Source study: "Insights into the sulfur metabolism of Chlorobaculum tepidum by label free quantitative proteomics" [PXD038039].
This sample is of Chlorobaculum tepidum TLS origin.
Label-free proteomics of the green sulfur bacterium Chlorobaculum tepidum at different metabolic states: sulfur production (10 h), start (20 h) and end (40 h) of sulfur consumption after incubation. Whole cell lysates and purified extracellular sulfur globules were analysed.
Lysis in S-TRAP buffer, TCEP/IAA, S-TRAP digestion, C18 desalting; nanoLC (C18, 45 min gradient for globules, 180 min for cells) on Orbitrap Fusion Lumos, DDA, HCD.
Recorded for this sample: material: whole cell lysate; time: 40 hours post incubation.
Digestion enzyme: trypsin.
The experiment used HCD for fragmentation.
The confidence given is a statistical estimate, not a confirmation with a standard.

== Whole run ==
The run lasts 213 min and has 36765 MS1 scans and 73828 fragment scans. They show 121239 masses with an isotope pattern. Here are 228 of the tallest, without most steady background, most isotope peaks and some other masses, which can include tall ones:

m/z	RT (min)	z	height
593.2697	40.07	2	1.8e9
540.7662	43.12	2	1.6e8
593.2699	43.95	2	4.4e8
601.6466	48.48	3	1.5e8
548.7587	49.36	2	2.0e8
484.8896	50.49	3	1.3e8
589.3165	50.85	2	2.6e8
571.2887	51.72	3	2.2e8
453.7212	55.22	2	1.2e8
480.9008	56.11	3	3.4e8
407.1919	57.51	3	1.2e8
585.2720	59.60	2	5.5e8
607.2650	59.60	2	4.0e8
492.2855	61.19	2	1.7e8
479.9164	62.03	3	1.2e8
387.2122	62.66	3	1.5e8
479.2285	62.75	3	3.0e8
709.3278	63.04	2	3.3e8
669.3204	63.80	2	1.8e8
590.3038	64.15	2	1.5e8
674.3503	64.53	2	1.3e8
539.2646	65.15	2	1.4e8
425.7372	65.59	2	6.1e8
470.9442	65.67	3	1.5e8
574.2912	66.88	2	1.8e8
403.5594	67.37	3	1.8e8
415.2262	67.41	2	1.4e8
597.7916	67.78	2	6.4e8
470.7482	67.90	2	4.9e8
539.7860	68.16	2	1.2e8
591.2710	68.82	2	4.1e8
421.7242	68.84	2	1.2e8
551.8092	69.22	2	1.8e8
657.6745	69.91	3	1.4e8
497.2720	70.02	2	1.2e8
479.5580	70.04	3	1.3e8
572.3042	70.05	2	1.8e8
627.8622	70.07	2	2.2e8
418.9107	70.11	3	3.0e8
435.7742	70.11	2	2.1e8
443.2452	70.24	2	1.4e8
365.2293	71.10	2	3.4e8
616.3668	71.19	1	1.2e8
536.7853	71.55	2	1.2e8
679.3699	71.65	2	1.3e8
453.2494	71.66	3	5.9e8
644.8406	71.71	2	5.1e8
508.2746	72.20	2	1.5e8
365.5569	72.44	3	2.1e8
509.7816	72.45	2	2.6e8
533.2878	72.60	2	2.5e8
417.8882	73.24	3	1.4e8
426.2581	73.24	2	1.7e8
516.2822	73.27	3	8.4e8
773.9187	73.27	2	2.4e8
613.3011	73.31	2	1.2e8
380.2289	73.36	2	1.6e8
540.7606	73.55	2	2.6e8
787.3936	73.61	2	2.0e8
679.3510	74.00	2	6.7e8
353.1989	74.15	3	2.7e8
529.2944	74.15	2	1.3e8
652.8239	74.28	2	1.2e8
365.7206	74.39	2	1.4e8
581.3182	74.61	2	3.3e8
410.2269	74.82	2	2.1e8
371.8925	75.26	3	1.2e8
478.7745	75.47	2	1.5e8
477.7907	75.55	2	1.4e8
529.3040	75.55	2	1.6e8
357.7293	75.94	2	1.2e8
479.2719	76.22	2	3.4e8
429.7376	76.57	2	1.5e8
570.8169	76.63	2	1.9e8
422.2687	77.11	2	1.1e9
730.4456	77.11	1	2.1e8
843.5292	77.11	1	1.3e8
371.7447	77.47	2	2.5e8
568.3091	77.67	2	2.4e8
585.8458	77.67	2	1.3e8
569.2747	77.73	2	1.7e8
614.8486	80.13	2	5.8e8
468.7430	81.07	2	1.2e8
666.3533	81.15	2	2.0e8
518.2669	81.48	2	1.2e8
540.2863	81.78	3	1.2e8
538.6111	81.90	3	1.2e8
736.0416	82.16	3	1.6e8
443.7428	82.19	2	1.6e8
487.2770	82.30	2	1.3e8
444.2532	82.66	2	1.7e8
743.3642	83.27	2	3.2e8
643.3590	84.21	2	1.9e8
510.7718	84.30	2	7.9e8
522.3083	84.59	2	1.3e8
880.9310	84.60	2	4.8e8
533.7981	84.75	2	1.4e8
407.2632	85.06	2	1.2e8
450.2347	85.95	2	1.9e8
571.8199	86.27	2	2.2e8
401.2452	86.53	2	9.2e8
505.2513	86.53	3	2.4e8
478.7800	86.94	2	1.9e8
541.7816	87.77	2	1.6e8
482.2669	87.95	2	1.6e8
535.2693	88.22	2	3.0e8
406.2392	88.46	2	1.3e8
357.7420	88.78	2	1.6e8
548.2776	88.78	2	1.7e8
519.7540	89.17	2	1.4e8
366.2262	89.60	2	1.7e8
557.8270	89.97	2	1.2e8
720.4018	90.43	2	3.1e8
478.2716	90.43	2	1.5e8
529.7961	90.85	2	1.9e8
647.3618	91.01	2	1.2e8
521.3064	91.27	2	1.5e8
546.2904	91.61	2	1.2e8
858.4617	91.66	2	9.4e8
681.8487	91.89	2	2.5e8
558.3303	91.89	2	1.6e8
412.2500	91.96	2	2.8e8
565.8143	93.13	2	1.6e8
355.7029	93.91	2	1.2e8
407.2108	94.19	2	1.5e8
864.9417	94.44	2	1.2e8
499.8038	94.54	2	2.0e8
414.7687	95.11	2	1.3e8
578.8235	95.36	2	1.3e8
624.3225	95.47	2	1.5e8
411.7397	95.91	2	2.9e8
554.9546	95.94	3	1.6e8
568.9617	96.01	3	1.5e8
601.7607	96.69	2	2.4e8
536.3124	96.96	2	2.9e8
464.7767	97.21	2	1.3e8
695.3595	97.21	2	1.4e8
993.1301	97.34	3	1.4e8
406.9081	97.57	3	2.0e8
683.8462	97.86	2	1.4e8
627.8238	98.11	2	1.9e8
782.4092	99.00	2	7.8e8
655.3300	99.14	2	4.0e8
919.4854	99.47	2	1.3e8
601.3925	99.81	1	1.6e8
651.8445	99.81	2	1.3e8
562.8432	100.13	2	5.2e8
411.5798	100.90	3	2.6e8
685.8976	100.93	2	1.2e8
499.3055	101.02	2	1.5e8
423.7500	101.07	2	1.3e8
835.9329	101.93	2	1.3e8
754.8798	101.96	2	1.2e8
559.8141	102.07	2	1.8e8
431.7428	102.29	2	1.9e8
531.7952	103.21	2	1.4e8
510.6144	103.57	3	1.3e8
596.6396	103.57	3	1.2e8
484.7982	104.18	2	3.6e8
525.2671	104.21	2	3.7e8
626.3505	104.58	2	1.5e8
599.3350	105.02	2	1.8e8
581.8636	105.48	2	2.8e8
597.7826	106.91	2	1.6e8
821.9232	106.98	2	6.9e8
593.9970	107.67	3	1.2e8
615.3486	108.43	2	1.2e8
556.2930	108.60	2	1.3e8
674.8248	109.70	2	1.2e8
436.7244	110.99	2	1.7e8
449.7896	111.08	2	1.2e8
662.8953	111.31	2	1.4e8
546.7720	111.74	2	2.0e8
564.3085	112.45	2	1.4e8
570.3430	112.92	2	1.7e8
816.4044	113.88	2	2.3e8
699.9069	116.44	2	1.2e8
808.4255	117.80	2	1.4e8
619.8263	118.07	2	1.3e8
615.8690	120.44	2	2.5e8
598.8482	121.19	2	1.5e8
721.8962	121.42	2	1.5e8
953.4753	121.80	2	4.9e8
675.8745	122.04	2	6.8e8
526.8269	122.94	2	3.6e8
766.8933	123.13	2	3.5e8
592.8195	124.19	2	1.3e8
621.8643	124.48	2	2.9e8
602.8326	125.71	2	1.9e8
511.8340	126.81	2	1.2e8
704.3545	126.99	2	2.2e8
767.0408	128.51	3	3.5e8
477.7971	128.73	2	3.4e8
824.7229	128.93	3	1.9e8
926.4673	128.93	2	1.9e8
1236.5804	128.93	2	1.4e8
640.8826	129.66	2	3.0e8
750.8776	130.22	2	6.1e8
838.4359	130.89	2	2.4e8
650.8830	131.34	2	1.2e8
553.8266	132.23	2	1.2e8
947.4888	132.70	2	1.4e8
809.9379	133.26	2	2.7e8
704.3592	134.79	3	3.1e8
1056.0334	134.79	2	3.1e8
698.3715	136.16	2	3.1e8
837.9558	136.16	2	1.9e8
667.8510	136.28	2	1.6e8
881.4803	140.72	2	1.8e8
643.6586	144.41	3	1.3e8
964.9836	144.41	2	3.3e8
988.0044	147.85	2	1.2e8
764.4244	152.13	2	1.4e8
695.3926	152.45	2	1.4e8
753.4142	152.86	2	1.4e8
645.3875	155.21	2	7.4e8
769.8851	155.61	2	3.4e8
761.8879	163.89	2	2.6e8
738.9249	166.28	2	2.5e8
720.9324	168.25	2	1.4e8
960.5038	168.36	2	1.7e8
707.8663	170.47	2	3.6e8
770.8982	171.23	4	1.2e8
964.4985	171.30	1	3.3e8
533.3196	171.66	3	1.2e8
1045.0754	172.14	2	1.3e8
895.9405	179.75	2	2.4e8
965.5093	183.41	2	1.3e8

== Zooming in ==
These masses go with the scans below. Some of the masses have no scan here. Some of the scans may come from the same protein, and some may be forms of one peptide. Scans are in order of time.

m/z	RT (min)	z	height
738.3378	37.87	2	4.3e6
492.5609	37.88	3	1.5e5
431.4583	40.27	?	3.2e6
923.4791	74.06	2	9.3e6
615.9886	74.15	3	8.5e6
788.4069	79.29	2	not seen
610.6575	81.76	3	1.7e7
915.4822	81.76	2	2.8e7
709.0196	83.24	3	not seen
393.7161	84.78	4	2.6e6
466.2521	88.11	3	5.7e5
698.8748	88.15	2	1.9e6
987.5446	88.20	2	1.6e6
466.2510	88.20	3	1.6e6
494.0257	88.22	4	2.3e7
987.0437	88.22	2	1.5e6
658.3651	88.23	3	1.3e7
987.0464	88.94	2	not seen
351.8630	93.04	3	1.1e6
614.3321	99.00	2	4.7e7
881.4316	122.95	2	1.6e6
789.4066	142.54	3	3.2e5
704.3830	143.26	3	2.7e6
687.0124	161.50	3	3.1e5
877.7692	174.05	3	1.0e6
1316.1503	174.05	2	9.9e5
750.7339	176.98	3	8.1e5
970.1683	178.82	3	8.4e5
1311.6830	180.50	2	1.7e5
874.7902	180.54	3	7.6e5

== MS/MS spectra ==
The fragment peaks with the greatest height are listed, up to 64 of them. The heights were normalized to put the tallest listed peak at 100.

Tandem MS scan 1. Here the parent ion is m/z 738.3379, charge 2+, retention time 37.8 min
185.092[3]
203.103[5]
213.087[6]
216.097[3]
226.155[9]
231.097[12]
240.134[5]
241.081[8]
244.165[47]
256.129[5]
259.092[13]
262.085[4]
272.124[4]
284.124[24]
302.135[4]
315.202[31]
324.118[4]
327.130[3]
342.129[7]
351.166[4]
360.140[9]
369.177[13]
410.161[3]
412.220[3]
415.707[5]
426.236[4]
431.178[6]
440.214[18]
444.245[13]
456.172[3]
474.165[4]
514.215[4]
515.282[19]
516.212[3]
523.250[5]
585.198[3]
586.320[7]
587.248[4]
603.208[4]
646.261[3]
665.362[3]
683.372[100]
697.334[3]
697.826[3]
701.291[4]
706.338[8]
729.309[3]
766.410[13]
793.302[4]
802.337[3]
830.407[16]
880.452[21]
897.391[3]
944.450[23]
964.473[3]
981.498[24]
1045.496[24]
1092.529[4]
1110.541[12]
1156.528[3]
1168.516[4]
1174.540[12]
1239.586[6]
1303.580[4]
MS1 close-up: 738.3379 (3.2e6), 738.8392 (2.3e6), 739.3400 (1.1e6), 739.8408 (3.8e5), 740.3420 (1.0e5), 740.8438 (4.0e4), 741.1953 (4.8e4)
Interpretation: ATEETNM[Oxidation]PAAEAPK (confident, 99%)
Peaks accounted for:
185.092[3] <unknown>
203.103[5] <int. TE-CO>
213.087[6] <int. TE-H2O>
216.097[3] <int. TN>
226.155[9] <y2-H2O+>
231.097[12] <int. TE>
240.134[5] <int. PAA>
241.081[8] <int. EE-H2O>
244.165[47] <y2+>
256.129[5] <unknown>
259.092[13] <int. EE>
262.085[4] <int. NM[Oxidation]>
272.124[4] <int. AAE>
284.124[24] <b3-H2O+>
302.135[4] <b3+>
315.202[31] <y3+>
324.118[4] <unknown>
327.130[3] <unknown>
342.129[7] <int. TEE-H2O>
351.166[4] <unknown>
360.140[9] <int. TEE>
369.177[13] <int. PAAE>
410.161[3] <unknown>
412.220[3] <unknown>
415.707[5] <y8++>
426.236[4] <y4-H2O+>
431.178[6] <b4+>
440.214[18] <int. PAAEA>
444.245[13] <y4+>
456.172[3] <unknown>
474.165[4] <unknown>
514.215[4] <b5-H2O+>
515.282[19] <y5+>
516.212[3] <unknown>
523.250[5] <y10++>
585.198[3] <unknown>
586.320[7] <y6+>
587.248[4] <unknown>
603.208[4] <unknown>
646.261[3] <b6+>
665.362[3] <y7-H2O+>
683.372[100] <y7+>
697.334[3] <unknown>
697.826[3] <unknown>
701.291[4] <unknown>
706.338[8] <precursor-CH4SO++>
729.309[3] <b7-CH4SO+>
766.410[13] <y8-CH4SO+>
793.302[4] <b7+>
802.337[3] <unknown>
830.407[16] <y8+>
880.452[21] <y9-CH4SO+>
897.391[3] <b9-CH4SO+>
944.450[23] <y9+>
964.473[3] <unknown>
981.498[24] <y10-CH4SO+>
1045.496[24] <y10+>
1092.529[4] <unknown>
1110.541[12] <y11-CH4SO+>
1156.528[3] <y11-H2O+>
1168.516[4] <b12-CH4SO+>
1174.540[12] <y11+>
1239.586[6] <y12-CH4SO+>
1303.580[4] <y12+>

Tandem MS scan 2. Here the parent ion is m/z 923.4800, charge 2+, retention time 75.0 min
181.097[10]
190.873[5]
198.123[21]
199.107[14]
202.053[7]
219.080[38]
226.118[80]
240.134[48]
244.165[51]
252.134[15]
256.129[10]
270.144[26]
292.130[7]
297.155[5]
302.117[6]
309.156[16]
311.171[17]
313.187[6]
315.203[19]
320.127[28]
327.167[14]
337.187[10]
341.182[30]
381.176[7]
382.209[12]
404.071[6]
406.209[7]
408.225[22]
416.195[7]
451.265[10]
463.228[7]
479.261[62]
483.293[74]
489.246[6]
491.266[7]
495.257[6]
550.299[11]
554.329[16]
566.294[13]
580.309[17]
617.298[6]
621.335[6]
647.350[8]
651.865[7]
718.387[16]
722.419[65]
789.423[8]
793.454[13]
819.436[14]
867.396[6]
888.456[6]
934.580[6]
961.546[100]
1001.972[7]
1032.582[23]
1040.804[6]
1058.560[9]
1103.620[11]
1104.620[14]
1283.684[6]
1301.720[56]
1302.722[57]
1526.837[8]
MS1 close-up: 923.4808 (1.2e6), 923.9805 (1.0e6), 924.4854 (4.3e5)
Interpretation: AM[Oxidation]TPQPTAAPAAPAAPAAPK (confident, 99%)
Peaks accounted for:
181.097[10] <int. TP-H2O>
190.873[5] <unknown>
198.123[21] <int. PQ-CO>
199.107[14] <int. TP>
202.053[7] <unknown>
219.080[38] <b2+>
226.118[80] <int. PQ>
240.134[48] <int. AAP>
244.165[51] <y2+>
252.134[15] <int. PTA-H2O>
256.129[10] <b3-CH4SO+>
270.144[26] <int. PTA>
292.130[7] <a3+>
297.155[5] <unknown>
302.117[6] <b3-H2O+>
309.156[16] <int. TPQ-H2O>
311.171[17] <int. AAPA>
313.187[6] <unknown>
315.203[19] <y3+>
320.127[28] <b3+>
327.167[14] <int. TPQ>
337.187[10] <int. PAAP>
341.182[30] <int. PTAA>
381.176[7] <unknown>
382.209[12] <unknown>
404.071[6] <unknown>
406.209[7] <unknown>
408.225[22] <int. PAAPA>
416.195[7] <unknown>
451.265[10] <unknown>
463.228[7] <unknown>
479.261[62] <int. PAAPAA>
483.293[74] <y5+>
489.246[6] <unknown>
491.266[7] <unknown>
495.257[6] <int. PQPTA>
550.299[11] <unknown>
554.329[16] <y6+>
566.294[13] <int. PQPTAA>
580.309[17] <unknown>
617.298[6] <unknown>
621.335[6] <unknown>
647.350[8] <unknown>
651.865[7] <unknown>
718.387[16] <unknown>
722.419[65] <y8+>
789.423[8] <unknown>
793.454[13] <y9+>
819.436[14] <unknown>
867.396[6] <b9-H2O+>
888.456[6] <unknown>
934.580[6] <unknown>
961.546[100] <y11+>
1001.972[7] <unknown>
1032.582[23] <y12+>
1040.804[6] <unknown>
1058.560[9] <unknown>
1103.620[11] <y13+>
1104.620[14] <y13+ M+1>
1283.684[6] <unknown>
1301.720[56] <y15+>
1302.722[57] <y15+ M+1>
1526.837[8] <y17+>

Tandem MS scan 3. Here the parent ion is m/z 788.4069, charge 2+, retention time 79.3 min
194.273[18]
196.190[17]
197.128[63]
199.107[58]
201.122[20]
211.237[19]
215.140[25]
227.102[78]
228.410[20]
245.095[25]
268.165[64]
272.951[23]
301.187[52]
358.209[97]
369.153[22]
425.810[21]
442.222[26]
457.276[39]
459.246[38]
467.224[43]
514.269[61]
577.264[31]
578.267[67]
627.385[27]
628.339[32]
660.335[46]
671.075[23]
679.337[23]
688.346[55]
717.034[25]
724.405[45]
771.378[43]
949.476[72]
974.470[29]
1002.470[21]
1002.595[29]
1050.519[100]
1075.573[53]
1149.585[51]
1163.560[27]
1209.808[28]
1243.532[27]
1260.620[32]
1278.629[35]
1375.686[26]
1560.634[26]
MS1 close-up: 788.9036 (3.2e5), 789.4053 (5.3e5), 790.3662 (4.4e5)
Interpretation: SLPEVTGEEAYRPK (fairly confident, 90%)
Peaks accounted for:
194.273[18] <unknown>
196.190[17] <unknown>
197.128[63] <unknown>
199.107[58] <unknown>
201.122[20] <b2+>
211.237[19] <unknown>
215.140[25] <unknown>
227.102[78] <unknown>
228.410[20] <unknown>
245.095[25] <unknown>
268.165[64] <unknown>
272.951[23] <unknown>
301.187[52] <unknown>
358.209[97] <unknown>
369.153[22] <unknown>
425.810[21] <unknown>
442.222[26] <unknown>
457.276[39] <unknown>
459.246[38] <unknown>
467.224[43] <unknown>
514.269[61] <unknown>
577.264[31] <unknown>
578.267[67] <unknown>
627.385[27] <unknown>
628.339[32] <unknown>
660.335[46] <unknown>
671.075[23] <unknown>
679.337[23] <y12-H2O++>
688.346[55] <y12++>
717.034[25] <unknown>
724.405[45] <unknown>
771.378[43] <unknown>
949.476[72] <y8+>
974.470[29] <unknown>
1002.470[21] <unknown>
1002.595[29] <unknown>
1050.519[100] <y9+>
1075.573[53] <unknown>
1149.585[51] <y10+>
1163.560[27] <unknown>
1209.808[28] <unknown>
1243.532[27] <unknown>
1260.620[32] <y11-H2O+>
1278.629[35] <y11+>
1375.686[26] <y12+>
1560.634[26] <unknown>
Likely also present: EKPM[Oxidation]YGEVVAVGPGK (2+, m/z 788.90): y3+ 301.187, y4+ 358.209, y5+ 457.276, y7+ 627.385, y11+ 1075.573

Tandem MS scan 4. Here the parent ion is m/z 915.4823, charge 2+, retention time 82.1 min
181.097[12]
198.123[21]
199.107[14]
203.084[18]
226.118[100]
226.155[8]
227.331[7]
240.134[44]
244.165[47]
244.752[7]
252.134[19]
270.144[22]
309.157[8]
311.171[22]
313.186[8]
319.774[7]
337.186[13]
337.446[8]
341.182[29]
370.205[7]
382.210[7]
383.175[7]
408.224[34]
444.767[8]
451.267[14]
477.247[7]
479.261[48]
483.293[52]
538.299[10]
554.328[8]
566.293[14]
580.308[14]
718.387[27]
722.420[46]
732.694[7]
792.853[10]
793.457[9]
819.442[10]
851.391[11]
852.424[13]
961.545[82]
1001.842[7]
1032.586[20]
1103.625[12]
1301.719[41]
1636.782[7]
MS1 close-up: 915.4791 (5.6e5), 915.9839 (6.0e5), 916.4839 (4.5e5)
Against scan 2, this peptide measures about 16.00 Da lighter. The peaks in common include that scan's y5+, y6+, y8+, y9+, y11+, y12+, y13+ and y15+. Moved by the same mass: that scan's b2+ to 203.084.
Interpretation: AMTPQPTAAPAAPAAPAAPK (confident, 99%)
Peaks accounted for:
181.097[12] <unknown>
198.123[21] <unknown>
199.107[14] <unknown>
203.084[18] <b2+>
226.118[100] <unknown>
226.155[8] <y2-H2O+>
227.331[7] <unknown>
240.134[44] <int. AAP>
244.165[47] <y2+>
244.752[7] <unknown>
252.134[19] <int. PTA-H2O>
270.144[22] <int. PTA>
309.157[8] <unknown>
311.171[22] <int. AAPA>
313.186[8] <unknown>
319.774[7] <unknown>
337.186[13] <int. PAAP>
337.446[8] <unknown>
341.182[29] <int. PTAA>
370.205[7] <unknown>
382.210[7] <unknown>
383.175[7] <b4-H2O+>
408.224[34] <int. PAAPA>
444.767[8] <unknown>
451.267[14] <unknown>
477.247[7] <unknown>
479.261[48] <int. PAAPAA>
483.293[52] <y5+>
538.299[10] <unknown>
554.328[8] <y6+>
566.293[14] <int. PQPTAA>
580.308[14] <unknown>
718.387[27] <unknown>
722.420[46] <y8+>
732.694[7] <unknown>
792.853[10] <unknown>
793.457[9] <y9+>
819.442[10] <unknown>
851.391[11] <unknown>
852.424[13] <unknown>
961.545[82] <y11+>
1001.842[7] <unknown>
1032.586[20] <y12+>
1103.625[12] <y13+>
1301.719[41] <y15+>
1636.782[7] <unknown>

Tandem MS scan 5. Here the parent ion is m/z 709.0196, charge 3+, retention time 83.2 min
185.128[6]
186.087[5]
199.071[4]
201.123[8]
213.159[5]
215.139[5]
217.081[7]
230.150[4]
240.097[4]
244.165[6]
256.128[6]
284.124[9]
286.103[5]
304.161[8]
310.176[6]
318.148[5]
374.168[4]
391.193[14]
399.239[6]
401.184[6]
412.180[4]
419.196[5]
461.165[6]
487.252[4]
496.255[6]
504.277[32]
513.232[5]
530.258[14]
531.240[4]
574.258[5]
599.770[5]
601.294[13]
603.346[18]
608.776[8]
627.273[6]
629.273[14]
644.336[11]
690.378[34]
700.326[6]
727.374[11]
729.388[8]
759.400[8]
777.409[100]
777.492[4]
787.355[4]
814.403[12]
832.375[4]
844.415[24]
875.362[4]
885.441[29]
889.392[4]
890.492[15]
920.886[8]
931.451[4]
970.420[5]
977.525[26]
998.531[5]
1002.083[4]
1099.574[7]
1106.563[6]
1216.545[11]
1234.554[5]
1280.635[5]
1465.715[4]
Interpretation: ATEQTKGQSSESISSVLSER at M+1 (fairly confident, 90%)
Peaks accounted for:
185.128[6] <unknown>
186.087[5] <int. GQ>
199.071[4] <int. SE-H2O>
201.123[8] <int. SI>
213.159[5] <int. VL>
215.139[5] <unknown>
217.081[7] <int. SE>
230.150[4] <int. TK>
240.097[4] <unknown>
244.165[6] <unknown>
256.128[6] <unknown>
284.124[9] <b3-H2O+>
286.103[5] <unknown>
304.161[8] <y2+>
310.176[6] <unknown>
318.148[5] <unknown>
374.168[4] <y3-NH3+>
391.193[14] <y3+>
399.239[6] <unknown>
401.184[6] <unknown>
412.180[4] <b4-H2O+>
419.196[5] <unknown>
461.165[6] <unknown>
487.252[4] <y4-NH3+>
496.255[6] <unknown>
504.277[32] <y4+>
513.232[5] <b5-H2O+>
530.258[14] <unknown>
531.240[4] <b5+>
574.258[5] <b11++>
599.770[5] <unknown>
601.294[13] <unknown>
603.346[18] <y5+>
608.776[8] <b12-H2O++>
627.273[6] <unknown>
629.273[14] <unknown>
644.336[11] <unknown>
690.378[34] <y6+>
700.326[6] <unknown>
727.374[11] <unknown>
729.388[8] <unknown>
759.400[8] <y7-H2O+>
777.409[100] <y7+>
777.492[4] <unknown>
787.355[4] <unknown>
814.403[12] <unknown>
832.375[4] <unknown>
844.415[24] <b8+>
875.362[4] <unknown>
885.441[29] <unknown>
889.392[4] <unknown>
890.492[15] <y8+>
920.886[8] <unknown>
931.451[4] <b9+>
970.420[5] <unknown>
977.525[26] <y9+>
998.531[5] <unknown>
1002.083[4] <unknown>
1099.574[7] <unknown>
1106.563[6] <y10+>
1216.545[11] <b12-H2O+>
1234.554[5] <b12+>
1280.635[5] <y12+>
1465.715[4] <y14+>

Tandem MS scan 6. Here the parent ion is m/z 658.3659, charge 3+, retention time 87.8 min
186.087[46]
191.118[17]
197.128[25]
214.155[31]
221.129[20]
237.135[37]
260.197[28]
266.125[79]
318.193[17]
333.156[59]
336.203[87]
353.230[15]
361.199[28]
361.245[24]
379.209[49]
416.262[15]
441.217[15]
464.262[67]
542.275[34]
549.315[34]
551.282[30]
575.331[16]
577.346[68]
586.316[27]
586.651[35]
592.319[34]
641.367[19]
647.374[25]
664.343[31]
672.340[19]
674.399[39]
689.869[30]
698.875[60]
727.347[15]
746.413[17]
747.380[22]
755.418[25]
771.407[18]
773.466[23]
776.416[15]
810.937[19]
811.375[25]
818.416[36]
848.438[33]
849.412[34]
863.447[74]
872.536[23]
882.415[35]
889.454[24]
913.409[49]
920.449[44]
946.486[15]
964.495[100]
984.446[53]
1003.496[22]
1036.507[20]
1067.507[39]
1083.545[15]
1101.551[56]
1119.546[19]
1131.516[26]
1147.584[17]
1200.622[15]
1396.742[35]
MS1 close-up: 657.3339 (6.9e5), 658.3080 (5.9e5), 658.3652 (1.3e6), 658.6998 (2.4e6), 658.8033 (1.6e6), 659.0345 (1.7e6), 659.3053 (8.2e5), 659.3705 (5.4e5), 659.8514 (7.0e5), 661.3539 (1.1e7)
Interpretation: VVHQIPVVHTSESGAATLK (confident, 99%)
Peaks accounted for:
186.087[46] <unknown>
191.118[17] <unknown>
197.128[25] <int. PV>
214.155[31] <unknown>
221.129[20] <unknown>
237.135[37] <int. VH>
260.197[28] <y2+>
266.125[79] <int. HQ>
318.193[17] <b3-H2O+>
333.156[59] <unknown>
336.203[87] <b3+>
353.230[15] <unknown>
361.199[28] <unknown>
361.245[24] <y3+>
379.209[49] <int. HQI>
416.262[15] <unknown>
441.217[15] <unknown>
464.262[67] <b4+>
542.275[34] <y11-H2O++>
549.315[34] <unknown>
551.282[30] <y11++>
575.331[16] <unknown>
577.346[68] <b5+>
586.316[27] <unknown>
586.651[35] <unknown>
592.319[34] <y17+++>
641.367[19] <unknown>
647.374[25] <y7+>
664.343[31] <unknown>
672.340[19] <unknown>
674.399[39] <b6+>
689.869[30] <y14-H2O++>
698.875[60] <y14++>
727.347[15] <unknown>
746.413[17] <y15-H2O++>
747.380[22] <unknown>
755.418[25] <y15++>
771.407[18] <b15++>
773.466[23] <b7+>
776.416[15] <y8+>
810.937[19] <y16-NH3++>
811.375[25] <unknown>
818.416[36] <unknown>
848.438[33] <b17-H2O++>
849.412[34] <unknown>
863.447[74] <y9+>
872.536[23] <b8+>
882.415[35] <unknown>
889.454[24] <unknown>
913.409[49] <unknown>
920.449[44] <unknown>
946.486[15] <y10-H2O+>
964.495[100] <y10+>
984.446[53] <unknown>
1003.496[22] <unknown>
1036.507[20] <unknown>
1067.507[39] <unknown>
1083.545[15] <y11-H2O+>
1101.551[56] <y11+>
1119.546[19] <unknown>
1131.516[26] <unknown>
1147.584[17] <unknown>
1200.622[15] <y12+>
1396.742[35] <y14+>
Likely also present: NAFAGESQAFM[Oxidation]K (2+, m/z 658.80): b2+ 186.087, b3+ 333.156, y3+ 441.217, y6+ 727.347, y8+ 913.409, y9+ 984.446, y10+ 1131.516

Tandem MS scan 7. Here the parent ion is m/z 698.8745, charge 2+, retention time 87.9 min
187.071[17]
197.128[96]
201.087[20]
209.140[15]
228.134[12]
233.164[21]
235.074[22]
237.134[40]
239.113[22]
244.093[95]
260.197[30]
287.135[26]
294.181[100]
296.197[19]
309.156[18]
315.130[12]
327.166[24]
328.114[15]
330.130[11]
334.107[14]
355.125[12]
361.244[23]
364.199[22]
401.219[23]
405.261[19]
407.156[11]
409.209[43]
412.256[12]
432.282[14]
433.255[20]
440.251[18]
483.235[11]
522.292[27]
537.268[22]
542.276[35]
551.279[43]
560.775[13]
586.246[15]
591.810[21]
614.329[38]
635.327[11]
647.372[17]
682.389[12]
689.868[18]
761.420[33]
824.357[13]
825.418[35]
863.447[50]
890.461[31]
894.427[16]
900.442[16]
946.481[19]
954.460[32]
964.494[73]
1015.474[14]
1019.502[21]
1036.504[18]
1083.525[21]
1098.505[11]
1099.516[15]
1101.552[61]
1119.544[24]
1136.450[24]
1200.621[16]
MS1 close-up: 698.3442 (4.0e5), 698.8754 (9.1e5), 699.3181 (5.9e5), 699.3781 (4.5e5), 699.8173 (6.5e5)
Against scan 6, the neutral mass is about 576.34 Da lighter. Recurring here: scan 6's y2+, y3+, y7+, y9+, y10+, y11+, y11++ and y12+. Moved by the same mass, divided by the ion's charge: that scan's b7+ to 197.128 (b2+ here), b8+ to 296.197 (b3+ here), b15++ to 483.235 (b10++ here).
Interpretation: PVVHTSESGAATLK (confident, 99%)
Peaks accounted for:
187.071[17] <unknown>
197.128[96] <b2+>
201.087[20] <unknown>
209.140[15] <unknown>
228.134[12] <unknown>
233.164[21] <unknown>
235.074[22] <unknown>
237.134[40] <unknown>
239.113[22] <unknown>
244.093[95] <unknown>
260.197[30] <y2+>
287.135[26] <int. SGAA>
294.181[100] <unknown>
296.197[19] <b3+>
309.156[18] <unknown>
315.130[12] <unknown>
327.166[24] <unknown>
328.114[15] <unknown>
330.130[11] <unknown>
334.107[14] <unknown>
355.125[12] <unknown>
361.244[23] <y3+>
364.199[22] <unknown>
401.219[23] <unknown>
405.261[19] <a4+>
407.156[11] <unknown>
409.209[43] <unknown>
412.256[12] <unknown>
432.282[14] <y4+>
433.255[20] <b4+>
440.251[18] <unknown>
483.235[11] <b10++>
522.292[27] <unknown>
537.268[22] <unknown>
542.276[35] <y11-H2O++>
551.279[43] <y11++>
560.775[13] <unknown>
586.246[15] <unknown>
591.810[21] <y12-H2O++>
614.329[38] <unknown>
635.327[11] <unknown>
647.372[17] <y7+>
682.389[12] <unknown>
689.868[18] <precursor-H2O++>
761.420[33] <unknown>
824.357[13] <unknown>
825.418[35] <unknown>
863.447[50] <y9+>
890.461[31] <unknown>
894.427[16] <b9+>
900.442[16] <unknown>
946.481[19] <y10-H2O+>
954.460[32] <unknown>
964.494[73] <y10+>
1015.474[14] <unknown>
1019.502[21] <unknown>
1036.504[18] <b11+>
1083.525[21] <unknown>
1098.505[11] <unknown>
1099.516[15] <unknown>
1101.552[61] <y11+>
1119.544[24] <b12-H2O+>
1136.450[24] <unknown>
1200.621[16] <y12+>

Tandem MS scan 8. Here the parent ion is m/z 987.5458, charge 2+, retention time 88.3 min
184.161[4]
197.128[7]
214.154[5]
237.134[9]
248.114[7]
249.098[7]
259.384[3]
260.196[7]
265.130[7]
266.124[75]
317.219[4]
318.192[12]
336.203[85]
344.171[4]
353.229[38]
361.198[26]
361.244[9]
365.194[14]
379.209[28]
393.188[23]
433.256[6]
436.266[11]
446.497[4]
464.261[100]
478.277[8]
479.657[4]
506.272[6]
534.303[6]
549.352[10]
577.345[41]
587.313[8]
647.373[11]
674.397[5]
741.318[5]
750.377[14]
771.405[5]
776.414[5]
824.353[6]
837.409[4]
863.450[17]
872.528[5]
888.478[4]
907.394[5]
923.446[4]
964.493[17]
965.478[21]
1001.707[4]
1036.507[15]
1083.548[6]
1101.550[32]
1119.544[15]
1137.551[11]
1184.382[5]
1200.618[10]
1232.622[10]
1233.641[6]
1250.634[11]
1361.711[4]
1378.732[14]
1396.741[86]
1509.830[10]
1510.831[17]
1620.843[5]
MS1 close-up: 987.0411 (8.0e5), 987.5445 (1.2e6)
Interpretation: VVHQIPVVHTSESGAATLK at M+1 (confident, 99%)
Peaks accounted for:
184.161[4] <unknown>
197.128[7] <int. PV>
214.154[5] <unknown>
237.134[9] <int. VH>
248.114[7] <unknown>
249.098[7] <unknown>
259.384[3] <unknown>
260.196[7] <y2+>
265.130[7] <unknown>
266.124[75] <int. HQ>
317.219[4] <unknown>
318.192[12] <b3-H2O+>
336.203[85] <b3+>
344.171[4] <unknown>
353.229[38] <unknown>
361.198[26] <unknown>
361.244[9] <y3+>
365.194[14] <int. VHQ>
379.209[28] <int. HQI>
393.188[23] <unknown>
433.256[6] <int. PVVH>
436.266[11] <a4+>
446.497[4] <unknown>
464.261[100] <b4+>
478.277[8] <int. VHQI>
479.657[4] <unknown>
506.272[6] <unknown>
534.303[6] <int. PVVHT>
549.352[10] <a5+>
577.345[41] <b5+>
587.313[8] <unknown>
647.373[11] <y7+>
674.397[5] <b6+>
741.318[5] <unknown>
750.377[14] <unknown>
771.405[5] <b15++>
776.414[5] <y8+>
824.353[6] <unknown>
837.409[4] <unknown>
863.450[17] <y9+>
872.528[5] <b8+>
888.478[4] <unknown>
907.394[5] <unknown>
923.446[4] <unknown>
964.493[17] <y10+>
965.478[21] <unknown>
1001.707[4] <unknown>
1036.507[15] <unknown>
1083.548[6] <y11-H2O+>
1101.550[32] <y11+>
1119.544[15] <unknown>
1137.551[11] <unknown>
1184.382[5] <unknown>
1200.618[10] <y12+>
1232.622[10] <unknown>
1233.641[6] <unknown>
1250.634[11] <unknown>
1361.711[4] <unknown>
1378.732[14] <y14-H2O+>
1396.741[86] <y14+>
1509.830[10] <y15+>
1510.831[17] <y15+ M+1>
1620.843[5] <y16-NH3+>

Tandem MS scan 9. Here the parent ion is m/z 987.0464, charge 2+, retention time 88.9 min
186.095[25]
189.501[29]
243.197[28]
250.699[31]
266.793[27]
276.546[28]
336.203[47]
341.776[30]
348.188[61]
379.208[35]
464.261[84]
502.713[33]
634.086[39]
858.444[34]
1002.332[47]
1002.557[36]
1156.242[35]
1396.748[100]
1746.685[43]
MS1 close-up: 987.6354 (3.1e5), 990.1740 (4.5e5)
The same neutral mass as scan 6, in a different charge state. The peaks in common include that scan's b3+, b4+ and y14+.
Interpretation: VVHQIPVVHTSESGAATLK (tentative, 60%)
Peaks accounted for:
186.095[25] <unknown>
189.501[29] <unknown>
243.197[28] <unknown>
250.699[31] <unknown>
266.793[27] <unknown>
276.546[28] <unknown>
336.203[47] <b3+>
341.776[30] <unknown>
348.188[61] <unknown>
379.208[35] <int. HQI>
464.261[84] <b4+>
502.713[33] <unknown>
634.086[39] <unknown>
858.444[34] <unknown>
1002.332[47] <unknown>
1002.557[36] <unknown>
1156.242[35] <unknown>
1396.748[100] <y14+>
1746.685[43] <unknown>

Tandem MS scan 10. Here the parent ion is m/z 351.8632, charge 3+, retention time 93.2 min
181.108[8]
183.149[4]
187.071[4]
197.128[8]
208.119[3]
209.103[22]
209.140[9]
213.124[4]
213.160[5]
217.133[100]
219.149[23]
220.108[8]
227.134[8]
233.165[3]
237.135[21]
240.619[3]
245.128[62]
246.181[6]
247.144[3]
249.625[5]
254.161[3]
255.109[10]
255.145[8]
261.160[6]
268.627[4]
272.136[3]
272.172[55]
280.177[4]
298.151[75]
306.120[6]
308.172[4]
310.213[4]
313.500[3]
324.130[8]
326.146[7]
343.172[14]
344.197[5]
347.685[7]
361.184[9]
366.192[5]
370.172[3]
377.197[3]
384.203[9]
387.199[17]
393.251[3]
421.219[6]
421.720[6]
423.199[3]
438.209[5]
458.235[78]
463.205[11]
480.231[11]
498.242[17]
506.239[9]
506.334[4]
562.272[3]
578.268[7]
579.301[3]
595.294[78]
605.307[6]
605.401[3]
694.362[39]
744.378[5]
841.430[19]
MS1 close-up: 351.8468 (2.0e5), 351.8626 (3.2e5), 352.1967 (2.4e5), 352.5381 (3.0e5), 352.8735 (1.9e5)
Interpretation: VIFLENYR (tentative, 55%)
Peaks accounted for:
181.108[8] <unknown>
183.149[4] <unknown>
187.071[4] <unknown>
197.128[8] <unknown>
208.119[3] <unknown>
209.103[22] <unknown>
209.140[9] <unknown>
213.124[4] <unknown>
213.160[5] <b2+>
217.133[100] <unknown>
219.149[23] <unknown>
220.108[8] <unknown>
227.134[8] <unknown>
233.165[3] <unknown>
237.135[21] <unknown>
240.619[3] <unknown>
245.128[62] <unknown>
246.181[6] <unknown>
247.144[3] <unknown>
249.625[5] <unknown>
254.161[3] <unknown>
255.109[10] <unknown>
255.145[8] <unknown>
261.160[6] <unknown>
268.627[4] <unknown>
272.136[3] <unknown>
272.172[55] <unknown>
280.177[4] <unknown>
298.151[75] <unknown>
306.120[6] <unknown>
308.172[4] <unknown>
310.213[4] <unknown>
313.500[3] <unknown>
324.130[8] <unknown>
326.146[7] <unknown>
343.172[14] <unknown>
344.197[5] <unknown>
347.685[7] <y5++>
361.184[9] <unknown>
366.192[5] <unknown>
370.172[3] <unknown>
377.197[3] <unknown>
384.203[9] <unknown>
387.199[17] <unknown>
393.251[3] <unknown>
421.219[6] <y6++>
421.720[6] <unknown>
423.199[3] <unknown>
438.209[5] <unknown>
458.235[78] <unknown>
463.205[11] <unknown>
480.231[11] <unknown>
498.242[17] <unknown>
506.239[9] <unknown>
506.334[4] <unknown>
562.272[3] <unknown>
578.268[7] <unknown>
579.301[3] <unknown>
595.294[78] <unknown>
605.307[6] <unknown>
605.401[3] <unknown>
694.362[39] <y5+>
744.378[5] <unknown>
841.430[19] <y6+>

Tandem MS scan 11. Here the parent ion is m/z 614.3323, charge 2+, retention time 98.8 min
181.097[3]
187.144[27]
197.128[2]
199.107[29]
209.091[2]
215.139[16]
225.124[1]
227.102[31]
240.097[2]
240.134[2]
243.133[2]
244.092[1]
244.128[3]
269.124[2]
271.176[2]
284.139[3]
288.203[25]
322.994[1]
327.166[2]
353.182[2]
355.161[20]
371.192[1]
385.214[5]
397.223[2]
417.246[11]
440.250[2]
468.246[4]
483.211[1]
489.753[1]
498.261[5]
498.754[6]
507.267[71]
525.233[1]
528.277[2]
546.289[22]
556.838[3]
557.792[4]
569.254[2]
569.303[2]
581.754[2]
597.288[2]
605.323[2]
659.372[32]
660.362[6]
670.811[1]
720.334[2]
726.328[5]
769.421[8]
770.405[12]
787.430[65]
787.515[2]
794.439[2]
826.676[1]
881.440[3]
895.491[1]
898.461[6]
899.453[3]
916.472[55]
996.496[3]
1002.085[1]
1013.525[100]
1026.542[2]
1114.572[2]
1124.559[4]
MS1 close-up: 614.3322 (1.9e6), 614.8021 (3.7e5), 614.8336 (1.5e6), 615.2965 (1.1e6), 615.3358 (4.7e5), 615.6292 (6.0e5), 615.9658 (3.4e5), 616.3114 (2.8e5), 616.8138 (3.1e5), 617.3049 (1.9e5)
Interpretation: LTPEQLEEIR (confident, 99%)
Peaks accounted for:
181.097[3] <int. TP-H2O>
187.144[27] <a2+>
197.128[2] <b2-H2O+>
199.107[29] <int. TP>
209.091[2] <int. PE-H2O>
215.139[16] <b2+>
225.124[1] <int. LE-H2O>
227.102[31] <int. PE>
240.097[2] <unknown>
240.134[2] <unknown>
243.133[2] <int. LE>
244.092[1] <unknown>
244.128[3] <unknown>
269.124[2] <unknown>
271.176[2] <y2-NH3+>
284.139[3] <unknown>
288.203[25] <y2+>
322.994[1] <unknown>
327.166[2] <unknown>
353.182[2] <int. EQL-H2O>
355.161[20] <int. PEQ>
371.192[1] <int. EQL>
385.214[5] <y6-H2O++>
397.223[2] <unknown>
417.246[11] <y3+>
440.250[2] <unknown>
468.246[4] <int. PEQL>
483.211[1] <unknown>
489.753[1] <unknown>
498.261[5] <y8-H2O++>
498.754[6] <y8-NH3++>
507.267[71] <y8++>
525.233[1] <unknown>
528.277[2] <y4-H2O+>
546.289[22] <y4+>
556.838[3] <unknown>
557.792[4] <y9++>
569.254[2] <unknown>
569.303[2] <unknown>
581.754[2] <unknown>
597.288[2] <int. PEQLE>
605.323[2] <precursor-H2O++>
659.372[32] <y5+>
660.362[6] <unknown>
670.811[1] <unknown>
720.334[2] <unknown>
726.328[5] <int. PEQLEE>
769.421[8] <y6-H2O+>
770.405[12] <y6-NH3+>
787.430[65] <y6+>
787.515[2] <unknown>
794.439[2] <unknown>
826.676[1] <unknown>
881.440[3] <unknown>
895.491[1] <unknown>
898.461[6] <y7-H2O+>
899.453[3] <y7-NH3+>
916.472[55] <y7+>
996.496[3] <y8-NH3+>
1002.085[1] <unknown>
1013.525[100] <y8+>
1026.542[2] <unknown>
1114.572[2] <y9+>
1124.559[4] <unknown>

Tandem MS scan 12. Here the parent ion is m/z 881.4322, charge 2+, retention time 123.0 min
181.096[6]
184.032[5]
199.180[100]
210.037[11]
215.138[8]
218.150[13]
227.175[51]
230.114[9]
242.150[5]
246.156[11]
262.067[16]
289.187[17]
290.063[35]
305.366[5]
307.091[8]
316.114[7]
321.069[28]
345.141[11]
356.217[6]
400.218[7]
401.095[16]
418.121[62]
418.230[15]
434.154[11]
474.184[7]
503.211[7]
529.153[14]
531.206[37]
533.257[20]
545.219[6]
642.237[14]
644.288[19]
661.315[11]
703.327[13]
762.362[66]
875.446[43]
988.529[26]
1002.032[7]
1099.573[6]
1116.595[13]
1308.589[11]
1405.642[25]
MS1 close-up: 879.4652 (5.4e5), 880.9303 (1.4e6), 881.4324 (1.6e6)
Interpretation: no peptide assigned

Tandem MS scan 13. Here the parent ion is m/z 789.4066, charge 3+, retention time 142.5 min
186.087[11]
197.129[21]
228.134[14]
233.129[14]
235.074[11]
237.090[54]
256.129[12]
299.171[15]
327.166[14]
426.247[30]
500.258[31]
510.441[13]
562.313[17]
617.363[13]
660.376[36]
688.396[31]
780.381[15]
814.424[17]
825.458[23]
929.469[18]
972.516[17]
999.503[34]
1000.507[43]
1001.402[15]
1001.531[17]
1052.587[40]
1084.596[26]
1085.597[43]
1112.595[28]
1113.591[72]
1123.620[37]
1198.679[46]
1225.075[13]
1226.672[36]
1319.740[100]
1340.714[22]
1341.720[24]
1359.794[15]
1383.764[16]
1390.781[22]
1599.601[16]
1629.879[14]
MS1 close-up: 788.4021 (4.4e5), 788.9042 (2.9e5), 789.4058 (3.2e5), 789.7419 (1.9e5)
Interpretation: SSNGSAQASSVAPVAGAVHALSELR (fairly confident, 90%)
Peaks accounted for:
186.087[11] <unknown>
197.129[21] <unknown>
228.134[14] <int. VAG>
233.129[14] <unknown>
235.074[11] <unknown>
237.090[54] <unknown>
256.129[12] <unknown>
299.171[15] <int. VAGA>
327.166[14] <unknown>
426.247[30] <unknown>
500.258[31] <unknown>
510.441[13] <unknown>
562.313[17] <y11++>
617.363[13] <y5+>
660.376[36] <y13++>
688.396[31] <y6+>
780.381[15] <unknown>
814.424[17] <unknown>
825.458[23] <y7+>
929.469[18] <unknown>
972.516[17] <unknown>
999.503[34] <unknown>
1000.507[43] <unknown>
1001.402[15] <unknown>
1001.531[17] <unknown>
1052.587[40] <y10+>
1084.596[26] <unknown>
1085.597[43] <unknown>
1112.595[28] <unknown>
1113.591[72] <unknown>
1123.620[37] <y11+>
1198.679[46] <unknown>
1225.075[13] <unknown>
1226.672[36] <unknown>
1319.740[100] <y13+>
1340.714[22] <unknown>
1341.720[24] <unknown>
1359.794[15] <unknown>
1383.764[16] <unknown>
1390.781[22] <y14+>
1599.601[16] <unknown>
1629.879[14] <unknown>

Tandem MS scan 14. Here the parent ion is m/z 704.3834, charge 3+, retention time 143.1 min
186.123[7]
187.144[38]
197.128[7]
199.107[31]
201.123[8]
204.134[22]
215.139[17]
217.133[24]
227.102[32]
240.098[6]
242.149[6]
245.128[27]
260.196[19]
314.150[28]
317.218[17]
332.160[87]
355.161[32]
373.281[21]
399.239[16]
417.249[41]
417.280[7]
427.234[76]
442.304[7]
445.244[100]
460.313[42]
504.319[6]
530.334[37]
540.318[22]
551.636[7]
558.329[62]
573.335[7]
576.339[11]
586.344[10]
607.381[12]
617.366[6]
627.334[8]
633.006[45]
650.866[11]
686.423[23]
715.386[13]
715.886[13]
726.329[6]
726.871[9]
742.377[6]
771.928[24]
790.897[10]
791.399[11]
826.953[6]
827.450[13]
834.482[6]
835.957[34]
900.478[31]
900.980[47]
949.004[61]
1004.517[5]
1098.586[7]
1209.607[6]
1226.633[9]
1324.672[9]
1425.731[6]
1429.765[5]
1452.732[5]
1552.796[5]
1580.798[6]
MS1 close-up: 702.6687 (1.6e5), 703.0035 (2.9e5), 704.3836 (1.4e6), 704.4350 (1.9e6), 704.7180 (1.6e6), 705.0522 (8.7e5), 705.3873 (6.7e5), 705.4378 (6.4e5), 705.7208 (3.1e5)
Compared with scan 11, this peptide measures about 883.48 Da heavier. Shared peaks include scan 11's b2+. Shifted by that mass, divided by the ion's charge: scan 11's y4+ to 1429.765 (y12+ here), y8++ to 949.004 (y16++ here).
Interpretation: LTPEQLEEIRSLEQQLGK (confident, 98%)
Peaks accounted for:
186.123[7] <y2-H2O+>
187.144[38] <a2+>
197.128[7] <b2-H2O+>
199.107[31] <unknown>
201.123[8] <unknown>
204.134[22] <y2+>
215.139[17] <b2+>
217.133[24] <unknown>
227.102[32] <unknown>
240.098[6] <unknown>
242.149[6] <unknown>
245.128[27] <unknown>
260.196[19] <unknown>
314.150[28] <unknown>
317.218[17] <y3+>
332.160[87] <unknown>
355.161[32] <int. PEQ>
373.281[21] <unknown>
399.239[16] <unknown>
417.249[41] <unknown>
417.280[7] <unknown>
427.234[76] <unknown>
442.304[7] <unknown>
445.244[100] <unknown>
460.313[42] <unknown>
504.319[6] <unknown>
530.334[37] <unknown>
540.318[22] <unknown>
551.636[7] <unknown>
558.329[62] <unknown>
573.335[7] <y5+>
576.339[11] <unknown>
586.344[10] <y10++>
607.381[12] <unknown>
617.366[6] <unknown>
627.334[8] <unknown>
633.006[45] <y16+++>
650.866[11] <y11++>
686.423[23] <unknown>
715.386[13] <y12++>
715.886[13] <y12++ M+1>
726.329[6] <int. PEQLEE>
726.871[9] <unknown>
742.377[6] <unknown>
771.928[24] <y13++>
790.897[10] <unknown>
791.399[11] <unknown>
826.953[6] <y14-H2O++>
827.450[13] <y14-NH3++>
834.482[6] <unknown>
835.957[34] <y14++>
900.478[31] <y15++>
900.980[47] <y15++ M+1>
949.004[61] <y16++>
1004.517[5] <unknown>
1098.586[7] <unknown>
1209.607[6] <unknown>
1226.633[9] <unknown>
1324.672[9] <unknown>
1425.731[6] <unknown>
1429.765[5] <y12+>
1452.732[5] <unknown>
1552.796[5] <unknown>
1580.798[6] <unknown>

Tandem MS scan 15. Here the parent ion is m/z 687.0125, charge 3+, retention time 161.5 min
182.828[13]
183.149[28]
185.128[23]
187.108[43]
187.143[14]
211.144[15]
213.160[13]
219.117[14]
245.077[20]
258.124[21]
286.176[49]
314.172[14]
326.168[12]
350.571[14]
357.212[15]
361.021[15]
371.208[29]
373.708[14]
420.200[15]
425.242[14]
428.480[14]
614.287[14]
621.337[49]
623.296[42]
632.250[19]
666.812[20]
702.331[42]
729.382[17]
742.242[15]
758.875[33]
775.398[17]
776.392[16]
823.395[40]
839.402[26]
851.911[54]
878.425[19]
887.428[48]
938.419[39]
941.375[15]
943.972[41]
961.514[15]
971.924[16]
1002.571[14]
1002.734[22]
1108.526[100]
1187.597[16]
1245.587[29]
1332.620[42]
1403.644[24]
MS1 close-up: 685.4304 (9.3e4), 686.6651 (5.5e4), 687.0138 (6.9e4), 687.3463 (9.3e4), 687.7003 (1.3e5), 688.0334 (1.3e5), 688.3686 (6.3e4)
Interpretation: TALAWLASHGLDSDAEFVR (confident, 99%)
Peaks accounted for:
182.828[13] <unknown>
183.149[28] <unknown>
185.128[23] <int. AL>
187.108[43] <unknown>
187.143[14] <unknown>
211.144[15] <unknown>
213.160[13] <unknown>
219.117[14] <unknown>
245.077[20] <unknown>
258.124[21] <int. AW>
286.176[49] <b3+>
314.172[14] <unknown>
326.168[12] <unknown>
350.571[14] <unknown>
357.212[15] <b4+>
361.021[15] <unknown>
371.208[29] <int. LAW>
373.708[14] <unknown>
420.200[15] <unknown>
425.242[14] <unknown>
428.480[14] <unknown>
614.287[14] <y11-H2O++>
621.337[49] <y5+>
623.296[42] <y11++>
632.250[19] <unknown>
666.812[20] <y12++>
702.331[42] <y13++>
729.382[17] <unknown>
742.242[15] <unknown>
758.875[33] <y14++>
775.398[17] <unknown>
776.392[16] <unknown>
823.395[40] <y7+>
839.402[26] <unknown>
851.911[54] <y15++>
878.425[19] <y16-H2O++>
887.428[48] <y16++>
938.419[39] <y8+>
941.375[15] <unknown>
943.972[41] <y17++>
961.514[15] <unknown>
971.924[16] <unknown>
1002.571[14] <unknown>
1002.734[22] <unknown>
1108.526[100] <y10+>
1187.597[16] <unknown>
1245.587[29] <y11+>
1332.620[42] <y12+>
1403.644[24] <y13+>

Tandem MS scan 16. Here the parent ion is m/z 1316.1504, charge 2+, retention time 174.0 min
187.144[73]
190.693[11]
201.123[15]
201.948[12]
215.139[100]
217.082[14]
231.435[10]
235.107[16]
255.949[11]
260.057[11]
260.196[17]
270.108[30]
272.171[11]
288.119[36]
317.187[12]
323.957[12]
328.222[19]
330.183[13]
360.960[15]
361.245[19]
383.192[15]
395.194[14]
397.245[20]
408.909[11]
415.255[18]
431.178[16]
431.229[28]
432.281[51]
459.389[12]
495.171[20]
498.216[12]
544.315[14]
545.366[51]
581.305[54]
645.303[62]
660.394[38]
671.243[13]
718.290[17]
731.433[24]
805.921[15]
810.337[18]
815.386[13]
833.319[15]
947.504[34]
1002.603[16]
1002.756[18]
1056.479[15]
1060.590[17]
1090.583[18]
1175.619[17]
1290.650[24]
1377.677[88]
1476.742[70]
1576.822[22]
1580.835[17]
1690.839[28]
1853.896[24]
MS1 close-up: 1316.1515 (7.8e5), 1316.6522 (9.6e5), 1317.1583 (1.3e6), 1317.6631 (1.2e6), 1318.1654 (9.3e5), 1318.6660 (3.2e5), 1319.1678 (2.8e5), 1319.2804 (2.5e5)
Interpretation: TLLSFSEYDVVSDDLSEADLATIK (confident, 99%)
Peaks accounted for:
187.144[73] <a2+>
190.693[11] <unknown>
201.123[15] <int. LS>
201.948[12] <unknown>
215.139[100] <b2+>
217.082[14] <int. SE>
231.435[10] <unknown>
235.107[16] <int. SF>
255.949[11] <unknown>
260.057[11] <unknown>
260.196[17] <y2+>
270.108[30] <int. SEA-H2O>
272.171[11] <unknown>
288.119[36] <int. SEA>
317.187[12] <unknown>
323.957[12] <unknown>
328.222[19] <b3+>
330.183[13] <unknown>
360.960[15] <unknown>
361.245[19] <y3+>
383.192[15] <unknown>
395.194[14] <unknown>
397.245[20] <b4-H2O+>
408.909[11] <unknown>
415.255[18] <b4+>
431.178[16] <int. SDDL>
431.229[28] <unknown>
432.281[51] <y4+>
459.389[12] <unknown>
495.171[20] <int. SEYD>
498.216[12] <unknown>
544.315[14] <b5-H2O+>
545.366[51] <y5+>
581.305[54] <unknown>
645.303[62] <unknown>
660.394[38] <y6+>
671.243[13] <unknown>
718.290[17] <unknown>
731.433[24] <y7+>
805.921[15] <unknown>
810.337[18] <unknown>
815.386[13] <unknown>
833.319[15] <unknown>
947.504[34] <y9+>
1002.603[16] <unknown>
1002.756[18] <unknown>
1056.479[15] <b9+>
1060.590[17] <y10+>
1090.583[18] <unknown>
1175.619[17] <y11+>
1290.650[24] <y12+>
1377.677[88] <y13+>
1476.742[70] <y14+>
1576.822[22] <unknown>
1580.835[17] <unknown>
1690.839[28] <y16+>
1853.896[24] <y17+>

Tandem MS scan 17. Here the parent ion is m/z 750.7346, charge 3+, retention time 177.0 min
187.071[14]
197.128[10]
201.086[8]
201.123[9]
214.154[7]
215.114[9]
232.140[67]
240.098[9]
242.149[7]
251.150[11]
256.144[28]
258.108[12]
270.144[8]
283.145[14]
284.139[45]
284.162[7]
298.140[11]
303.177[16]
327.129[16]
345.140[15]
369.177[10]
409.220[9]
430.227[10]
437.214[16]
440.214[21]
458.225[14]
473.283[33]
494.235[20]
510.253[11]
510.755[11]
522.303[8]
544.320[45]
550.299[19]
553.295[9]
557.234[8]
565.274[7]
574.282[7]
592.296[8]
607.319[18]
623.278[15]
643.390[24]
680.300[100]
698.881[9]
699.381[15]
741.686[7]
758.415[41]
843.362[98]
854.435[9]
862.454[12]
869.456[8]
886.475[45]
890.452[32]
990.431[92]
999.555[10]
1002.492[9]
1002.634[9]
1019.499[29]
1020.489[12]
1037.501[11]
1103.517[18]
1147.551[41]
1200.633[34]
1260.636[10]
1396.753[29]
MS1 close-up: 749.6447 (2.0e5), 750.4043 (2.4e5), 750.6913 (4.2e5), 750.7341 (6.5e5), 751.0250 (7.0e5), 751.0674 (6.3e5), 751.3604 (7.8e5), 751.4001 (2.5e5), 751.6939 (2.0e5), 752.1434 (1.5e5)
Interpretation: LSADALPWPVSNLQDVAGLAGR (confident, 99%)
Peaks accounted for:
187.071[14] <unknown>
197.128[10] <unknown>
201.086[8] <unknown>
201.123[9] <b2+>
214.154[7] <unknown>
215.114[9] <y2-NH3+>
232.140[67] <y2+>
240.098[9] <unknown>
242.149[7] <int. AGL>
251.150[11] <unknown>
256.144[28] <unknown>
258.108[12] <int. ADA>
270.144[8] <unknown>
283.145[14] <unknown>
284.139[45] <unknown>
284.162[7] <int. PVS>
298.140[11] <unknown>
303.177[16] <y3+>
327.129[16] <unknown>
345.140[15] <int. SADA>
369.177[10] <b4-H2O+>
409.220[9] <unknown>
430.227[10] <a5+>
437.214[16] <unknown>
440.214[21] <b5-H2O+>
458.225[14] <b5+>
473.283[33] <y5+>
494.235[20] <unknown>
510.253[11] <unknown>
510.755[11] <unknown>
522.303[8] <unknown>
544.320[45] <y6+>
550.299[19] <unknown>
553.295[9] <b6-H2O+>
557.234[8] <unknown>
565.274[7] <unknown>
574.282[7] <unknown>
592.296[8] <unknown>
607.319[18] <unknown>
623.278[15] <unknown>
643.390[24] <y7+>
680.300[100] <unknown>
698.881[9] <y14++>
699.381[15] <y14++ M+1>
741.686[7] <unknown>
758.415[41] <y8+>
843.362[98] <unknown>
854.435[9] <b8+>
862.454[12] <unknown>
869.456[8] <unknown>
886.475[45] <y9+>
890.452[32] <unknown>
990.431[92] <unknown>
999.555[10] <y10+>
1002.492[9] <unknown>
1002.634[9] <unknown>
1019.499[29] <unknown>
1020.489[12] <unknown>
1037.501[11] <unknown>
1103.517[18] <unknown>
1147.551[41] <unknown>
1200.633[34] <y12+>
1260.636[10] <unknown>
1396.753[29] <y14+>
Likely also present: GELHLGPWEQIFYGEFDGR (3+, m/z 750.69): b2+ 187.071, b4+ 437.214, y4+ 494.235, b5+ 550.299, b6+ 607.319, y5+ 623.278, y6+ 680.300, y7+ 843.362, b8+ 890.452, y8+ 990.431, b9+ 1019.499, y9+ 1103.517, b10+ 1147.551, b11+ 1260.636

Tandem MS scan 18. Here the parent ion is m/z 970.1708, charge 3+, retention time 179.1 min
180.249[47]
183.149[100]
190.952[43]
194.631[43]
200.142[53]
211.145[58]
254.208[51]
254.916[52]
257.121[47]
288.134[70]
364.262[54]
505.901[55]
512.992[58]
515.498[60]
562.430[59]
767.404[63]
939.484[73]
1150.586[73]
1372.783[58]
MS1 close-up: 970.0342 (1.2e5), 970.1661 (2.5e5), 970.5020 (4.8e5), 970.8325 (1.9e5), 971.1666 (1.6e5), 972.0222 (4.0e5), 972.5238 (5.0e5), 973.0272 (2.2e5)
Interpretation: unassigned

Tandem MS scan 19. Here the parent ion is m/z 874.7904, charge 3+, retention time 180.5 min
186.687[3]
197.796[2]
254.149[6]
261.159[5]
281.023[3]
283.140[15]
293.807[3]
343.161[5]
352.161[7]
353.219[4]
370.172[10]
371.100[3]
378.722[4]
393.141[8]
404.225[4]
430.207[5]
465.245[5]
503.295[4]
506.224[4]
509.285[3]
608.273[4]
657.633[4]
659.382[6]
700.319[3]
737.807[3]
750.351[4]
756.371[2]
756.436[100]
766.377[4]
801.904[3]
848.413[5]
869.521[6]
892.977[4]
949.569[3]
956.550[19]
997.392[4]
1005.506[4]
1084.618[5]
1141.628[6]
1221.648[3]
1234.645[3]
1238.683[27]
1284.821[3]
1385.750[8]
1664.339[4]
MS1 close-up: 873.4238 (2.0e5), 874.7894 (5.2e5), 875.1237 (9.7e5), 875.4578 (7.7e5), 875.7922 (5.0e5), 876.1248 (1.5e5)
Interpretation: YDNLFLVGDSIFPGQSLPGVVTGAR (confident, 99%)
Peaks accounted for:
186.687[3] <unknown>
197.796[2] <unknown>
254.149[6] <int. PGV>
261.159[5] <int. LF>
281.023[3] <unknown>
283.140[15] <int. PGQ>
293.807[3] <unknown>
343.161[5] <int. DNL>
352.161[7] <unknown>
353.219[4] <int. PGVV>
370.172[10] <int. PGQS>
371.100[3] <unknown>
378.722[4] <y8++>
393.141[8] <b3+>
404.225[4] <y4+>
430.207[5] <int. FPGQ>
465.245[5] <unknown>
503.295[4] <y5+>
506.224[4] <b4+>
509.285[3] <unknown>
608.273[4] <unknown>
657.633[4] <unknown>
659.382[6] <y7+>
700.319[3] <unknown>
737.807[3] <unknown>
750.351[4] <unknown>
756.371[2] <unknown>
756.436[100] <y8+>
766.377[4] <b6+>
801.904[3] <unknown>
848.413[5] <b7-NH3+>
869.521[6] <y9+>
892.977[4] <unknown>
949.569[3] <unknown>
956.550[19] <y10+>
997.392[4] <unknown>
1005.506[4] <unknown>
1084.618[5] <y11+>
1141.628[6] <y12+>
1221.648[3] <y13-NH3+>
1234.645[3] <unknown>
1238.683[27] <y13+>
1284.821[3] <unknown>
1385.750[8] <y14+>
1664.339[4] <unknown>

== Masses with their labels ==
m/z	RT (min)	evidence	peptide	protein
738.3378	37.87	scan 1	ATEETNM[Oxidation]PAAEAPK	csmH
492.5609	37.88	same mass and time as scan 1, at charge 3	ATEETNM[Oxidation]PAAEAPK	csmH
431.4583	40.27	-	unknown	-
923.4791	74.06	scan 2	AM[Oxidation]TPQPTAAPAAPAAPAAPK	csmH
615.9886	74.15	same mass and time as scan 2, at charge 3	AM[Oxidation]TPQPTAAPAAPAAPAAPK	csmH
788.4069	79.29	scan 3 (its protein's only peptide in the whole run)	SLPEVTGEEAYRPK	Glycosyl transferase (Q8KB11) (rests on one peptide)
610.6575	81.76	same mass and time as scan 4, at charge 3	AMTPQPTAAPAAPAAPAAPK	csmH
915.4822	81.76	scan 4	AMTPQPTAAPAAPAAPAAPK	csmH
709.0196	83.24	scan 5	ATEQTKGQSSESISSVLSER at M+1	acsA
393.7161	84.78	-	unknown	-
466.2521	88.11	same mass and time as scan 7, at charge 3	PVVHTSESGAATLK	csmH
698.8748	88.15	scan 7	PVVHTSESGAATLK	csmH
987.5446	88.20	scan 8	VVHQIPVVHTSESGAATLK at M+1	csmH
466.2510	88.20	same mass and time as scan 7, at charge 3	PVVHTSESGAATLK	csmH
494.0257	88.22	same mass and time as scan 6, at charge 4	VVHQIPVVHTSESGAATLK	csmH
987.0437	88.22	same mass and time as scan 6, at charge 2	VVHQIPVVHTSESGAATLK	csmH
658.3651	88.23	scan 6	VVHQIPVVHTSESGAATLK	csmH
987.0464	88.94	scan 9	VVHQIPVVHTSESGAATLK (uncertain)	csmH, if the peptide is right
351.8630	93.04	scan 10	VIFLENYR (uncertain)	PYGM of Oryctolagus cuniculus, a contaminant, if the peptide is right
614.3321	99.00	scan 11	LTPEQLEEIR	Uncharacterized protein (Q8KGE1)
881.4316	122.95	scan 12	unknown	-
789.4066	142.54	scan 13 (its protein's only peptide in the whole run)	SSNGSAQASSVAPVAGAVHALSELR	Iron-sulfur cluster-binding protein (Q8KBT2) (rests on one peptide)
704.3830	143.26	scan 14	LTPEQLEEIRSLEQQLGK	Uncharacterized protein (Q8KGE1)
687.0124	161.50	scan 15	TALAWLASHGLDSDAEFVR	Lycopene cyclase, putative (Q8KFZ0)
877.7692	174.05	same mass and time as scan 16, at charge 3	TLLSFSEYDVVSDDLSEADLATIK	Uncharacterized protein (Q8KGE1)
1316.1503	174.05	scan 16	TLLSFSEYDVVSDDLSEADLATIK	Uncharacterized protein (Q8KGE1)
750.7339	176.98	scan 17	LSADALPWPVSNLQDVAGLAGR	Lycopene cyclase, putative (Q8KFZ0)
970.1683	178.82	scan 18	unknown	-
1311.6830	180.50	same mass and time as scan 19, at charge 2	YDNLFLVGDSIFPGQSLPGVVTGAR	Lycopene cyclase, putative (Q8KFZ0)
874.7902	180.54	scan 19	YDNLFLVGDSIFPGQSLPGVVTGAR	Lycopene cyclase, putative (Q8KFZ0)

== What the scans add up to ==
- Scans 1, 2, 4, 6, 7 and 8: 4 peptides of Chlorosome envelope protein H (csmH, H2VFJ1). These scans cover residues 2-15 and 168-206 of its 212 residues. Scan 9 may belong here too.
- Scans 11, 14 and 16: 3 peptides of Uncharacterized protein (CT0027, Q8KGE1). These scans cover residues 8-49 of its 69 residues.
- Scans 15, 17 and 19: 3 peptides of Lycopene cyclase, putative (CT0180, Q8KFZ0). These scans cover residues 132-153, 171-189 and 453-477 of its 493 residues.